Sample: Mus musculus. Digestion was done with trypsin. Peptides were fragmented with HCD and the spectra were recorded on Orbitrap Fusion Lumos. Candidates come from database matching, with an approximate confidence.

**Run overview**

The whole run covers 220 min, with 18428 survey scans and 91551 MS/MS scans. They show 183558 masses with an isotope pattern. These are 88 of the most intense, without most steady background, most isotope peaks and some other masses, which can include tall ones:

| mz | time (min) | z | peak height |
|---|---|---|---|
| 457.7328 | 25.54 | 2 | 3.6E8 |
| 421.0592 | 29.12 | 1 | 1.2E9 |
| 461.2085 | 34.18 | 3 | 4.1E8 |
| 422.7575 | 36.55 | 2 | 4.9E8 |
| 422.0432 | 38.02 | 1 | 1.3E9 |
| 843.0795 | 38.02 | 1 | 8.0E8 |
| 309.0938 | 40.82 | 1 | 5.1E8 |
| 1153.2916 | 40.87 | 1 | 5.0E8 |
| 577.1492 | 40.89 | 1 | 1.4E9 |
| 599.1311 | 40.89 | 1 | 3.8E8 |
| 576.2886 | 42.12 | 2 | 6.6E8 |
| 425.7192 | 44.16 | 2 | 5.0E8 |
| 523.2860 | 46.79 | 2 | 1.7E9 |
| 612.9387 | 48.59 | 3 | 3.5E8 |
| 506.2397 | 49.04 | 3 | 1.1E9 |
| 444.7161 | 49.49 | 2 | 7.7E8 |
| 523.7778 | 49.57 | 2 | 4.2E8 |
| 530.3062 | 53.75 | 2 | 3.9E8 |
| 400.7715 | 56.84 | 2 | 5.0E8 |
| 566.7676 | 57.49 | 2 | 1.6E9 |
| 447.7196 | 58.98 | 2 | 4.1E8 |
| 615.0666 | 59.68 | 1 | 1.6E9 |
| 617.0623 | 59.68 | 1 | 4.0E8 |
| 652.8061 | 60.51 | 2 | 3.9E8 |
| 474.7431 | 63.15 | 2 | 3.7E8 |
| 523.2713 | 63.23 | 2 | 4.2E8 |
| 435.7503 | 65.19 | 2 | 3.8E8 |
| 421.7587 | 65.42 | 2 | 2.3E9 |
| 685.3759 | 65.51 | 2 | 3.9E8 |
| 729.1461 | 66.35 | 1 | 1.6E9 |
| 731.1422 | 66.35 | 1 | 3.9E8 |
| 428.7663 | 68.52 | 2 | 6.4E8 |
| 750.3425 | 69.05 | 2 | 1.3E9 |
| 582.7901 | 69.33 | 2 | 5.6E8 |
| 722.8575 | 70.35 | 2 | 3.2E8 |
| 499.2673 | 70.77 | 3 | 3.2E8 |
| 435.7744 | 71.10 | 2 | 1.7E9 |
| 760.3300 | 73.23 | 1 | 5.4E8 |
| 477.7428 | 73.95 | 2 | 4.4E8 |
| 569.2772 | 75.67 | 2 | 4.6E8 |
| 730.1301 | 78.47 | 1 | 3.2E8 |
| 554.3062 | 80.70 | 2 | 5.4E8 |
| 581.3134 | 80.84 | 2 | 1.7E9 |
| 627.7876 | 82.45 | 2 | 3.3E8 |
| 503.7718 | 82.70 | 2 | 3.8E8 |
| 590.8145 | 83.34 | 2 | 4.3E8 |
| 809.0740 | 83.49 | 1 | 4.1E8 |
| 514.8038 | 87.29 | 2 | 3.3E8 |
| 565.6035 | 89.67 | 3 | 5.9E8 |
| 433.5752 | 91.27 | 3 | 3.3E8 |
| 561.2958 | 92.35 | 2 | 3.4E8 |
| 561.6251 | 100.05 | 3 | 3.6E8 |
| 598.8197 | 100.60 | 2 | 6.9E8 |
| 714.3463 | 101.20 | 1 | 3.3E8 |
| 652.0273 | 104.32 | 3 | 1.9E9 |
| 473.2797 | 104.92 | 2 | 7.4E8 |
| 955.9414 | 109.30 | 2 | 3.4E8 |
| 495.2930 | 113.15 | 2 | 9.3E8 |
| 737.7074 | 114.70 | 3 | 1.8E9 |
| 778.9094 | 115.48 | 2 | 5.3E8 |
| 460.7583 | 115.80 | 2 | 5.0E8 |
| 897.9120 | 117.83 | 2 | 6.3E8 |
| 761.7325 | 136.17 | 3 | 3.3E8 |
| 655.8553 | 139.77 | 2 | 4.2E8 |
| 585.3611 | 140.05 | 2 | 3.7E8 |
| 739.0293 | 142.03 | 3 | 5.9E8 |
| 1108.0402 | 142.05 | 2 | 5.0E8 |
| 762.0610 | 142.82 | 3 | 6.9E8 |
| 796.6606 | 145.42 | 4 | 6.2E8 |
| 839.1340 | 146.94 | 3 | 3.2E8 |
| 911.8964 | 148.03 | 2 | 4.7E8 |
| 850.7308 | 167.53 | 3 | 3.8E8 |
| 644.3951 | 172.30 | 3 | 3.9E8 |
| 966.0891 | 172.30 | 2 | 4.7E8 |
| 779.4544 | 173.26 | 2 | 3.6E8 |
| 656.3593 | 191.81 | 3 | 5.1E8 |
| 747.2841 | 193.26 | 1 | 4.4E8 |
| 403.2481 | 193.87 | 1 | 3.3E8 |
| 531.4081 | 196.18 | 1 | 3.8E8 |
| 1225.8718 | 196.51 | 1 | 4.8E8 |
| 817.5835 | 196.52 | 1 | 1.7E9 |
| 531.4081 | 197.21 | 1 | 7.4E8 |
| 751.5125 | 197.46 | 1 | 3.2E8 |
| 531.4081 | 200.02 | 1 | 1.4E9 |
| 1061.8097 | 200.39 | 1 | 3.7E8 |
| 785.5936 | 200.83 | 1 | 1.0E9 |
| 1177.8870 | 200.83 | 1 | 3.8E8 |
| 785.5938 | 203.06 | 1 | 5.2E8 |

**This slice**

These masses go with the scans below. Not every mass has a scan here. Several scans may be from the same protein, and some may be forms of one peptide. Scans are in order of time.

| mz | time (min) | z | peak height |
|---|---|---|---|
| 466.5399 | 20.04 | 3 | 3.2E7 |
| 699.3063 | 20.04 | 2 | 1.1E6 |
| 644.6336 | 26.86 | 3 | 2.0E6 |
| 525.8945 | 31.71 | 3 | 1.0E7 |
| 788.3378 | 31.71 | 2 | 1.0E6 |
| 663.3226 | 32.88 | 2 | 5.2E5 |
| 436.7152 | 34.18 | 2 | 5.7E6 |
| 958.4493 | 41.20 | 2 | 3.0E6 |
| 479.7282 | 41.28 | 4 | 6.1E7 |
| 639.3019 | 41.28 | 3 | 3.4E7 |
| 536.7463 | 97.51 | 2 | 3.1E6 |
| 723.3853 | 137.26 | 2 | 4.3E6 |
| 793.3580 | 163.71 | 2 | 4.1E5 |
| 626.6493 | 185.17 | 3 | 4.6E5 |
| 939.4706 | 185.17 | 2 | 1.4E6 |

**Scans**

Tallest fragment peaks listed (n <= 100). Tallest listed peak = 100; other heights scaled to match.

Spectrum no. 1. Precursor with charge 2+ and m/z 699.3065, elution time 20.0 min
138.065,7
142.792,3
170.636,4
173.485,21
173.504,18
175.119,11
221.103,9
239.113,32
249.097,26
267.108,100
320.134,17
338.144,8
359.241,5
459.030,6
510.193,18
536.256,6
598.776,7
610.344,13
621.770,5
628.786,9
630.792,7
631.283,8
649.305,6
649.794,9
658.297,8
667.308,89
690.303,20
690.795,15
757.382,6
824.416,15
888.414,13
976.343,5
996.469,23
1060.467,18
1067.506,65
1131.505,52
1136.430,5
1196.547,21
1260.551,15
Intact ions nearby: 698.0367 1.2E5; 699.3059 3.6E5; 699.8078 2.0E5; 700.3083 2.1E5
Shortlist:
* HEAGDMM[+15.9949]GGHAIR [probable]
* HEAGDM[+15.9949]MGGHAIR [unlikely]
Same sequence; the site is what is uncertain.
What each peak is (top candidate): 267.11 b2, 667.31 precursor-CH4SO++, 1067.51 y11-CH4SO, 1131.51 y11, 239.11 a2, 249.10 b2-H2O, 996.47 y10-CH4SO, 1196.55 y12-CH4SO, 690.30 precursor-H2O++, 510.19 b5, 1060.47 y10, 320.13 b3-H2O, 690.80 precursor-NH3++, 1260.55 y12, 824.42 y8-CH4SO, 610.34 y6, 888.41 y8, 175.12 y1, 338.14 b3, 757.38 y7, 621.77 y12-H2O++, 359.24 y3

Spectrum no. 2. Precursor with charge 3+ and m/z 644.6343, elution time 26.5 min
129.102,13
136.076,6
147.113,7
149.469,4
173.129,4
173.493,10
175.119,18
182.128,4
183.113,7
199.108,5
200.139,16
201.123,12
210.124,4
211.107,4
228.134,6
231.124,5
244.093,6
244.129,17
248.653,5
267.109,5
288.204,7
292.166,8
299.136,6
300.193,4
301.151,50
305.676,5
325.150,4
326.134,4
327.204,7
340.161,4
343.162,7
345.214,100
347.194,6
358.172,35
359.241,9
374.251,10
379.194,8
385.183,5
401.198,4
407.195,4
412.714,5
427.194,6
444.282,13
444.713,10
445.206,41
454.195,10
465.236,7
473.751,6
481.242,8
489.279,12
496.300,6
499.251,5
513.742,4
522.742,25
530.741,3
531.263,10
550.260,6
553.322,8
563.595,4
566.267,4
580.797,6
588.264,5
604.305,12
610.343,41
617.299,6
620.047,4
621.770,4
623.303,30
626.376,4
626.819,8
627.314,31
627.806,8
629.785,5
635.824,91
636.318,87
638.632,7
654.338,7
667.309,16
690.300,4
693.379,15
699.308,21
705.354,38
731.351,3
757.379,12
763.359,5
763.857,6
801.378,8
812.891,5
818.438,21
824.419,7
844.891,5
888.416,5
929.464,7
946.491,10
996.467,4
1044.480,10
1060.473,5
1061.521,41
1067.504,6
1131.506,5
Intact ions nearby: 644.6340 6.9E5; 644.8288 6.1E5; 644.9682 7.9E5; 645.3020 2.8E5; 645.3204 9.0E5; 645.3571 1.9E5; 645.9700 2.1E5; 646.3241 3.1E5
Compared with scan 1, this peptide measures about 534.28 Da heavier. Recurring here: that scan's y1, y3, y6, y7, y8, y10 and y11. Moved by the same mass: scan 1's b5 to 1044.48 (b10 here).
Shortlist:
* SGVYKHEAGDMM[+15.9949]GGHAIR [confident]
What each peak is: 610.34 y6, 623.30 precursor-CH4SO+++, 522.74 b10++, 699.31 y13++, 175.12 y1, 244.13 b3, 667.31 y13-CH4SO++, 693.38 y7-CH4SO, 757.38 y7, 444.71 y8++, 1044.48 b10, 359.24 y3, 379.19 y7++, 553.32 y5, 638.63 precursor-H2O+++, 465.24 b9++, 288.20 y2, 654.34 b6-H2O, 824.42 y8-CH4SO, 496.30 y4, 244.09 int. AGD, 763.86 y14++ iso1, 136.08 imm(Y), 347.19 y7-CH4SO++, 1067.50 y11-CH4SO, 844.89 y15++, 888.42 y8, 1131.51 y11, 1060.47 y10, 412.71 y8-CH4SO++, 763.36 y14++, 248.65 y4++, 305.68 y6++, 588.26 b11++, 812.89 y15-CH4SO++, 621.77 y12-H2O++, 401.20 b7++, 407.20 b4, 563.60 y15+++, 690.30 b13++, 996.47 y10-CH4SO, 513.74 b10-H2O++, 530.74 y10++

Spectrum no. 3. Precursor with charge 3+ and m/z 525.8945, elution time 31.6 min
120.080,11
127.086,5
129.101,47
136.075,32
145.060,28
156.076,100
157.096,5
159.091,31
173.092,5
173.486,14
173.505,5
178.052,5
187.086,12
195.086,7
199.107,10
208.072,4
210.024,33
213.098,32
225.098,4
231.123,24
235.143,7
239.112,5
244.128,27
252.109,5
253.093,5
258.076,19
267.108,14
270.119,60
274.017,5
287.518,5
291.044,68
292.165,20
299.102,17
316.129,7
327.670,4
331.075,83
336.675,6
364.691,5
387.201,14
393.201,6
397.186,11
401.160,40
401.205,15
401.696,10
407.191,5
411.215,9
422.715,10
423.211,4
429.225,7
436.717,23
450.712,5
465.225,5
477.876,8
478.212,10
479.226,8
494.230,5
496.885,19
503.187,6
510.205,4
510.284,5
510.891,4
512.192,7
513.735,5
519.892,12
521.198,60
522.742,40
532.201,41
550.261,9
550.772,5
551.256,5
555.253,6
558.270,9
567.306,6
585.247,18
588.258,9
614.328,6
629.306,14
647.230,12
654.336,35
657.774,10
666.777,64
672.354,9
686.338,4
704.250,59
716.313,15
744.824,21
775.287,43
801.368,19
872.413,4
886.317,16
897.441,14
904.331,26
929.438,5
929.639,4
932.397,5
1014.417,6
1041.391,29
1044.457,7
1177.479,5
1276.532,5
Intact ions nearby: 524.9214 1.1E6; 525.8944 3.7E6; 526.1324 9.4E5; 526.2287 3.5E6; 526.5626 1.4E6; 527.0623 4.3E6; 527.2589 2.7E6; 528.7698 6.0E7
Relative to scan 2, this peptide measures about 356.22 Da lighter. The peaks in common include scan 2's b3, b4, b7++, b9++, b10, b10++ and b11++. Shifted by that mass, divided by the ion's charge: scan 2's y7 to 401.16 (y4 here), y8 to 532.20 (y5 here), y10 to 704.25 (y7 here), y11 to 775.29 (y8 here), y13++ to 521.20 (y10++ here).
Shortlist:
* SGVYKHEAGDMMGGH [confident]
What each peak is: 156.08 y1, 666.78 y12++, 270.12 y3, 521.20 y10++, 704.25 y7, 129.10 int. GV-CO, 775.29 y8, 532.20 y5, 401.16 y4, 522.74 b10++, 654.34 b6-H2O, 213.10 y2, 136.08 imm(Y), 1041.39 y10, 145.06 b2, 244.13 b3, 904.33 y9, 436.72 b8++, 744.82 y14++, 292.17 int. YK, 496.89 y14+++, 585.25 y11++, 886.32 y9-H2O, 401.21 b7++, 716.31 y13++, 267.11 int. HE, 647.23 y6, 519.89 precursor-H2O+++, 657.77 y12-H2O++, 478.21 y13+++ iso1, 588.26 b11++, 558.27 int. YKHE, 672.35 b6, 477.88 y13+++, 195.09 y2-H2O, 512.19 y10-H2O++, 1044.46 b10, 429.23 int. YKH, 336.68 b6++, 465.23 b9++, 252.11 y3-H2O, 407.19 b4, 239.11 int. HE-CO, 157.10 int. GV, 929.44 b9, 513.74 b10-H2O++, 327.67 b6-H2O++, 872.41 b8

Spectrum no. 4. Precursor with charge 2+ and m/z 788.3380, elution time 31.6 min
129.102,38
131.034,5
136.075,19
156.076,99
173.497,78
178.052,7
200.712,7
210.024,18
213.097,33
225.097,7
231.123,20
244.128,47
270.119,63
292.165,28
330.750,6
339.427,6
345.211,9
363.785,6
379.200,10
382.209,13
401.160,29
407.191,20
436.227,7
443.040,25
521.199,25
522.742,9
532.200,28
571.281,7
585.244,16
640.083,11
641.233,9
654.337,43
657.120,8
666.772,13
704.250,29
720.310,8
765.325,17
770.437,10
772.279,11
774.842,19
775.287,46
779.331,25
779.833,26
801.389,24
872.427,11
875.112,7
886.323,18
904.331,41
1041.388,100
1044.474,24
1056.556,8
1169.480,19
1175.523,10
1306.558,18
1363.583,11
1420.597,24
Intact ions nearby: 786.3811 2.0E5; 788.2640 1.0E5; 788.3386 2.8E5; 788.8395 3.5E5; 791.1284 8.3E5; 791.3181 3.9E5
Same neutral mass as scan 3, in a different charge state and at about the same time. Shared peaks include scan 3's y5, y7, y8, y9, y10, y10++, y11++ and y12++.
Shortlist:
* SGVYKHEAGDMMGGH [confident]
What each peak is: 1041.39 y10, 156.08 y1, 270.12 y3, 244.13 b3, 775.29 y8, 654.34 b6-H2O, 904.33 y9, 213.10 y2, 704.25 y7, 401.16 y4, 532.20 y5, 292.17 int. YK, 779.83 precursor-NH3++, 521.20 y10++, 779.33 precursor-H2O++, 801.39 b7, 1044.47 b10, 1420.60 b14, 407.19 b4, 136.08 imm(Y), 1169.48 y11, 886.32 y9-H2O, 1306.56 b12, 585.24 y11++, 666.77 y12++, 1363.58 b13, 872.43 b8, 379.20 a4, 1175.52 b11, 522.74 b10++

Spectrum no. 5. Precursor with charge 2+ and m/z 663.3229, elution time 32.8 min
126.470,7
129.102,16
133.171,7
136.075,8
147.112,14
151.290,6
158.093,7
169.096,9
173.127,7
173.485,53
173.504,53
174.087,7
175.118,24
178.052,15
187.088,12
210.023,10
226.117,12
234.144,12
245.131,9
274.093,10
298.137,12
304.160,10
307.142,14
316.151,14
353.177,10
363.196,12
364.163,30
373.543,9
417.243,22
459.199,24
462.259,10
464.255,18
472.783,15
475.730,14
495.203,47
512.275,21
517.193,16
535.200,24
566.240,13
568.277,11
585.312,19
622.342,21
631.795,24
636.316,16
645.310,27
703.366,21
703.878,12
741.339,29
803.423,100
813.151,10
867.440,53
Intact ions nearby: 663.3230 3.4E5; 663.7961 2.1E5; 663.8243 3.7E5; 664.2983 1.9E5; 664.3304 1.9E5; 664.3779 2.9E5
Shortlist:
* [+42.0106]-MERPGQPQQGR [confident]
What each peak is: 867.44 y8, 741.34 b6, 175.12 y1, 459.20 b3, 512.28 y9++, 585.31 y5, 307.14 b5++, 298.14 b5-H2O++, 568.28 y5-NH3, 158.09 y1-NH3

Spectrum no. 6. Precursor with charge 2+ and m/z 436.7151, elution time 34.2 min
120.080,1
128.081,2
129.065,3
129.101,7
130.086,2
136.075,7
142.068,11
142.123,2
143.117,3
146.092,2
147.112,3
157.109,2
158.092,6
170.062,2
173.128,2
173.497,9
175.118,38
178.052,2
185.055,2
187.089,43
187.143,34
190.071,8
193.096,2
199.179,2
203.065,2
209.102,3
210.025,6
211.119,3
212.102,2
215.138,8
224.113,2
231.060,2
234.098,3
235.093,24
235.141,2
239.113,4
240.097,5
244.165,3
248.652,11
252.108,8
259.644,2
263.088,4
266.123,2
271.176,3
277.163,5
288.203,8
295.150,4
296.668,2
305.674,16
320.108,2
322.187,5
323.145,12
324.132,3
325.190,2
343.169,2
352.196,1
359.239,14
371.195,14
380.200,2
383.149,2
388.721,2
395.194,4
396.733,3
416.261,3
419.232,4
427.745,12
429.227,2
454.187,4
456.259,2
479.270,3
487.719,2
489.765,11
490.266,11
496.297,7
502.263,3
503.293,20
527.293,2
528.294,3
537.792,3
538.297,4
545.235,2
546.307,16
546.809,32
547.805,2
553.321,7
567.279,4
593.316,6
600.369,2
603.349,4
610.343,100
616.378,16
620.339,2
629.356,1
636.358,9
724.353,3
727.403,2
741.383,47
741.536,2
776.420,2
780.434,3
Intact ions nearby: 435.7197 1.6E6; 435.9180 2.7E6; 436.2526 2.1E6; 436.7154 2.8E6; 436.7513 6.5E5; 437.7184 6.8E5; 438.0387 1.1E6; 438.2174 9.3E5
Against scan 1, this peptide measures about 525.18 Da lighter. Recurring here: that scan's y1, y3 and y6.
Shortlist:
* MMGGHAIR [confident]
What each peak is: 610.34 y6, 741.38 y7, 175.12 y1, 235.09 a2, 305.67 y6++, 371.20 y7++, 359.24 y3, 323.15 int. GGHA, 248.65 y4++, 288.20 y2, 252.11 int. GGH, 496.30 y4, 553.32 y5, 593.32 y6-NH3, 158.09 y1-NH3, 322.19 int. HAI, 277.16 y5++, 263.09 b2, 209.10 int. HA, 724.35 y7-NH3, 271.18 y2-NH3, 479.27 y4-NH3, 383.15 int. MGGH, 320.11 b3, 157.11 y1-H2O, 266.12 int. GHA

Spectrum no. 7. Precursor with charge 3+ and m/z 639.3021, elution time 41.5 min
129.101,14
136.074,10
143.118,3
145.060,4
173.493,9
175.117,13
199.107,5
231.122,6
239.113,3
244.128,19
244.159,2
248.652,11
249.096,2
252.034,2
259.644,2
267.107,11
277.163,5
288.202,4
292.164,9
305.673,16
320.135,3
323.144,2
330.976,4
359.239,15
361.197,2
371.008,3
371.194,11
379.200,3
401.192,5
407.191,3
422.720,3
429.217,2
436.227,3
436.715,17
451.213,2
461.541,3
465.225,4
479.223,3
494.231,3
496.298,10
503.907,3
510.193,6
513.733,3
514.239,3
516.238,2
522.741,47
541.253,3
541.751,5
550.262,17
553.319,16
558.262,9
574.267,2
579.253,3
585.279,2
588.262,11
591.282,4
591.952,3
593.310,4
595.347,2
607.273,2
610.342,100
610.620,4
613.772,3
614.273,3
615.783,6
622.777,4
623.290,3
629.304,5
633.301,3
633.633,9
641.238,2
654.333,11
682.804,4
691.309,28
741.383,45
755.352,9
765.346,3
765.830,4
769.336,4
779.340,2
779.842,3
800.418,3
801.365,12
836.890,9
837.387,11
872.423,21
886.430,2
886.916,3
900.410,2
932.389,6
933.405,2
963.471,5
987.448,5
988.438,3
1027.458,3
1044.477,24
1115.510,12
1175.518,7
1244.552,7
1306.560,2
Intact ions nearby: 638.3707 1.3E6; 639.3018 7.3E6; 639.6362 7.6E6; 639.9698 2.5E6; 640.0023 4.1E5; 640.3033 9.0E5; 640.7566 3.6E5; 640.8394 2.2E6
Relative to scan 2, this peptide measures about 16.00 Da lighter. The peaks in common include scan 2's y1, y2, y3, y4, y4++, y5, y6 and y6++. Moved by the same mass, divided by the ion's charge: scan 2's y7 to 741.38, y7++ to 371.19, y11 to 1115.51, y13++ to 691.31, y14++ to 755.35.
Shortlist:
* SGVYKHEAGDMMGGHAIR [confident]
What each peak is: 610.34 y6, 522.74 b10++, 741.38 y7, 691.31 y13++, 1044.48 b10, 872.42 b8, 244.13 b3, 436.72 b8++, 305.67 y6++, 553.32 y5, 359.24 y3, 175.12 y1, 1115.51 y11, 588.26 b11++, 837.39 y15++ iso1, 248.65 y4++, 267.11 int. HE, 654.33 b6-H2O, 371.19 y7++, 136.07 imm(Y), 496.30 y4, 292.16 int. YK, 558.26 y11++, 836.89 y15++, 755.35 y14++, 633.63 precursor-NH3+++, 1244.55 y12, 1175.52 b11, 401.19 b7++, 987.45 y9, 277.16 y5++, 145.06 b2, 682.80 y13-NH3++, 288.20 y2, 465.23 b9++, 593.31 y6-NH3, 622.78 y12++, 591.28 y16+++, 614.27 y12-NH3++, 613.77 y12-H2O++, 514.24 b10-H2O++ iso1, 779.84 b15++ iso1, 579.25 b11-H2O++, 494.23 y9++, 407.19 b4, 513.73 b10-H2O++, 633.30 precursor-H2O+++, 1027.46 b10-NH3, 239.11 int. HE-CO, 323.14 int. GGHA, 1306.56 b12, 886.43 y16++, 779.34 b15++, 249.10 int. HE-H2O

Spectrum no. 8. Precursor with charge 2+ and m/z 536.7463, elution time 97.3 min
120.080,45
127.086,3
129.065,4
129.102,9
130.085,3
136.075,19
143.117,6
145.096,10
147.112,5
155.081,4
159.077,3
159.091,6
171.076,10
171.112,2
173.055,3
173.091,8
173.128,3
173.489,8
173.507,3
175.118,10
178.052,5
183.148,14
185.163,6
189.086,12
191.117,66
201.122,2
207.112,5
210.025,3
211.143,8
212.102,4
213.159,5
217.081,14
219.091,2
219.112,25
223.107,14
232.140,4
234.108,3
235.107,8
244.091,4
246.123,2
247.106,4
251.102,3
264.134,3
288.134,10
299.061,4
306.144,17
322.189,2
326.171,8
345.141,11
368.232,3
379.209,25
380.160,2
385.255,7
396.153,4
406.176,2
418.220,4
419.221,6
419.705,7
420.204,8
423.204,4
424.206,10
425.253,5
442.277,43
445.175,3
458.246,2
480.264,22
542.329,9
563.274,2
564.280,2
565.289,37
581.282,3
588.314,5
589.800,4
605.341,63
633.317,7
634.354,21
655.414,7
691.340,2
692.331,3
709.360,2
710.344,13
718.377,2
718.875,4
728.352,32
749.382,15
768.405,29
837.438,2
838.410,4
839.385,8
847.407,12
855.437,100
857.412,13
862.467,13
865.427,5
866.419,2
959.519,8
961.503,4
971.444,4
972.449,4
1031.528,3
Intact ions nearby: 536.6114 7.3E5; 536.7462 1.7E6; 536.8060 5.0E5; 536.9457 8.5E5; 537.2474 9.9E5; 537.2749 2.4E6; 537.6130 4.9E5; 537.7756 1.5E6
Shortlist:
* TDQYWGRF [confident]
What each peak is: 120.08 imm(F), 565.29 y4, 728.35 y5, 379.21 y3, 136.08 imm(Y), 217.08 b2, 189.09 a2, 345.14 b3, 839.39 y6-NH3, 159.09 imm(W), 972.45 y7 iso1, 971.44 y7, 322.19 y2, 563.27 int. YWGR
Probably co-isolated: AFSYYGPLR, charge 2, m/z 537.27; its peaks: 175.12 y1, 219.11 b2, 306.14 b3, 385.26 y3, 442.28 y4, 605.34 y5, 768.41 y6, 855.44 y7

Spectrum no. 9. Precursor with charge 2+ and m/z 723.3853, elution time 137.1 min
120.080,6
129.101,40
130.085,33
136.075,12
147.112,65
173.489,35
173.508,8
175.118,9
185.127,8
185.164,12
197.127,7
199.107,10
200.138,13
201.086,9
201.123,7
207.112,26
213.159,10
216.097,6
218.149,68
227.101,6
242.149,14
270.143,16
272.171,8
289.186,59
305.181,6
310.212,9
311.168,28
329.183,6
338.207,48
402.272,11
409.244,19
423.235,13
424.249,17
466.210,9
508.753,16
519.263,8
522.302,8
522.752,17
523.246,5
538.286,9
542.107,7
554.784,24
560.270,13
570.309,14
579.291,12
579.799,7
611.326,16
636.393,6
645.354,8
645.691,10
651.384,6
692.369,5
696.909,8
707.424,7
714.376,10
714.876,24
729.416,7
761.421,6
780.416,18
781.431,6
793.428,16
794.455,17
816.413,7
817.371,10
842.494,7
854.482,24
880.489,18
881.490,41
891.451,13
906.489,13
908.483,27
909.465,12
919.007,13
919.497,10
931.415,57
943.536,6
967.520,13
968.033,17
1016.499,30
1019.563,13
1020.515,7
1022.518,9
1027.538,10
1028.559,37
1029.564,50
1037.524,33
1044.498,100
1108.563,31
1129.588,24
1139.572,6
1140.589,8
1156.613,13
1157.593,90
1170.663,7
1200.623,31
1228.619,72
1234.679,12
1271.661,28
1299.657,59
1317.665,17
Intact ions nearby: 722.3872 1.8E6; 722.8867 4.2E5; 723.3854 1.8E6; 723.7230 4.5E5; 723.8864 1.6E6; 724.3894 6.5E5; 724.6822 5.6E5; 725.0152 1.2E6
Shortlist:
* KGIPVAFEGEEAAK [probable]
What each peak is: 1157.59 b11, 1228.62 b12, 218.15 y2, 147.11 y1, 289.19 y3, 1299.66 b13, 881.49 b9-H2O, 129.10 y1-H2O, 130.09 y1-NH3, 1200.62 a12, 1271.66 a13, 714.88 precursor-NH3++, 1129.59 a11, 1317.67 y13, 200.14 y2-H2O, 579.29 b11++, 714.38 precursor-H2O++, 310.21 int. IPV, 201.12 y2-NH3, 120.08 imm(F), 1139.57 b11-H2O

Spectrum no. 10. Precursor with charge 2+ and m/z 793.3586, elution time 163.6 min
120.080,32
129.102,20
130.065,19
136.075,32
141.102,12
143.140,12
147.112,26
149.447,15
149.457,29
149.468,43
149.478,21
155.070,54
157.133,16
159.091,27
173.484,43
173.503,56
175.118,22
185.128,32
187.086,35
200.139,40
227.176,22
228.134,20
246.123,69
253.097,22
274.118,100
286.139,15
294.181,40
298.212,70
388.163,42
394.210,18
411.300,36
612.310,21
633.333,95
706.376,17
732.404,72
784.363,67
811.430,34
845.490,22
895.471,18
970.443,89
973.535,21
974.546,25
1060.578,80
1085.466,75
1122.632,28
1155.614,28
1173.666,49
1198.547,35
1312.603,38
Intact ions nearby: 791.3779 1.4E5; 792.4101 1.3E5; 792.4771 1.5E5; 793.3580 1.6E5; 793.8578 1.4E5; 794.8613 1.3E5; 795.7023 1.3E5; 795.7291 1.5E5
Shortlist:
* SWNLDWGDNGFFK [confident]
What each peak is: 274.12 b2, 970.44 y8, 1085.47 y9, 246.12 a2, 784.36 y7, 388.16 b3, 294.18 y2, 1312.60 y11, 1198.55 y10, 120.08 imm(F), 159.09 imm(W), 147.11 y1, 612.31 y5, 129.10 y1-H2O

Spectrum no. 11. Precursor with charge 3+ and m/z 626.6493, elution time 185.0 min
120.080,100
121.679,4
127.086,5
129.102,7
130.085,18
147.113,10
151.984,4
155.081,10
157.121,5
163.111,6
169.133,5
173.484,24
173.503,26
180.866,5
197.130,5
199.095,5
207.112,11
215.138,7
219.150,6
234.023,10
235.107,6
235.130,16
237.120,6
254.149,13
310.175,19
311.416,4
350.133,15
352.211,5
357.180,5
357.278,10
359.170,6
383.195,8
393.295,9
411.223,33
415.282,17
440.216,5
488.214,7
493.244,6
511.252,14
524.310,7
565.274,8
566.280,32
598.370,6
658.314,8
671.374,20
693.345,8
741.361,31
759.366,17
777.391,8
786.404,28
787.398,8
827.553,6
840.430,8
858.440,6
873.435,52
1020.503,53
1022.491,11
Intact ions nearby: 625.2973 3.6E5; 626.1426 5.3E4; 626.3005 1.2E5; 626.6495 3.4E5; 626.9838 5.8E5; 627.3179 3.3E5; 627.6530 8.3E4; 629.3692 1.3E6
Shortlist:
* GPVEGAFTVFSDFLTYK [confident]
What each peak is: 120.08 imm(F), 1020.50 y8, 873.44 y7, 411.22 y3, 741.36 b8-H2O, 786.40 y6, 671.37 y5, 310.18 y2, 130.09 y1-NH3, 759.37 b8, 350.13 int. FSD, 511.25 b6, 254.15 b3, 207.11 int. FS-CO, 147.11 y1, 155.08 b2, 383.20 b4, 658.31 b7, 840.43 b9-H2O, 524.31 y4, 129.10 y1-H2O, 215.14 int. LT, 858.44 b9, 493.24 b6-H2O, 235.11 int. FS, 197.13 int. PV, 169.13 int. PV-CO, 440.22 b5, 127.09 a2

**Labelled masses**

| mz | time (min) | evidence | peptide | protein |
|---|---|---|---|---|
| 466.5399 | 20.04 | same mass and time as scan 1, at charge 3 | HEAGDMM[+15.9949]GGHAIR (site uncertain) | Ctsb |
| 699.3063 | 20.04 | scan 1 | HEAGDMM[+15.9949]GGHAIR (site uncertain) | Ctsb |
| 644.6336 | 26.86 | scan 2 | SGVYKHEAGDMM[+15.9949]GGHAIR | Ctsb |
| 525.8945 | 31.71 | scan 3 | SGVYKHEAGDMMGGH | Ctsb |
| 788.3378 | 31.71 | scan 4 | SGVYKHEAGDMMGGH | Ctsb |
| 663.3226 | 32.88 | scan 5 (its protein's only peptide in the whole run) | [+42.0106]-MERPGQPQQGR | Fhip2a (rests on one peptide) |
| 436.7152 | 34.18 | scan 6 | MMGGHAIR | Ctsb |
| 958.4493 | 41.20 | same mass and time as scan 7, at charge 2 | SGVYKHEAGDMMGGHAIR | Ctsb |
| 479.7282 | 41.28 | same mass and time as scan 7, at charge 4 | SGVYKHEAGDMMGGHAIR | Ctsb |
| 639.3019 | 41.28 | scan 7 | SGVYKHEAGDMMGGHAIR | Ctsb |
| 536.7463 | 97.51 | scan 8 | TDQYWGRF | Ctsb |
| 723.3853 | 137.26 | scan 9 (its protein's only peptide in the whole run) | KGIPVAFEGEEAAK | Nrk (rests on one peptide) |
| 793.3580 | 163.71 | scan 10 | SWNLDWGDNGFFK | Ctsb |
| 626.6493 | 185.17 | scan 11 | GPVEGAFTVFSDFLTYK | Ctsb |
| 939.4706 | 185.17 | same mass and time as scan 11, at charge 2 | GPVEGAFTVFSDFLTYK | Ctsb |

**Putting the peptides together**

- Scans 1, 2, 3, 4, 6, 7, 8, 10 and 11: 7 peptides of Cathepsin B (Ctsb, P10605). These scans cover residues 247-281, 299-311 and 332-339 of its 339 residues.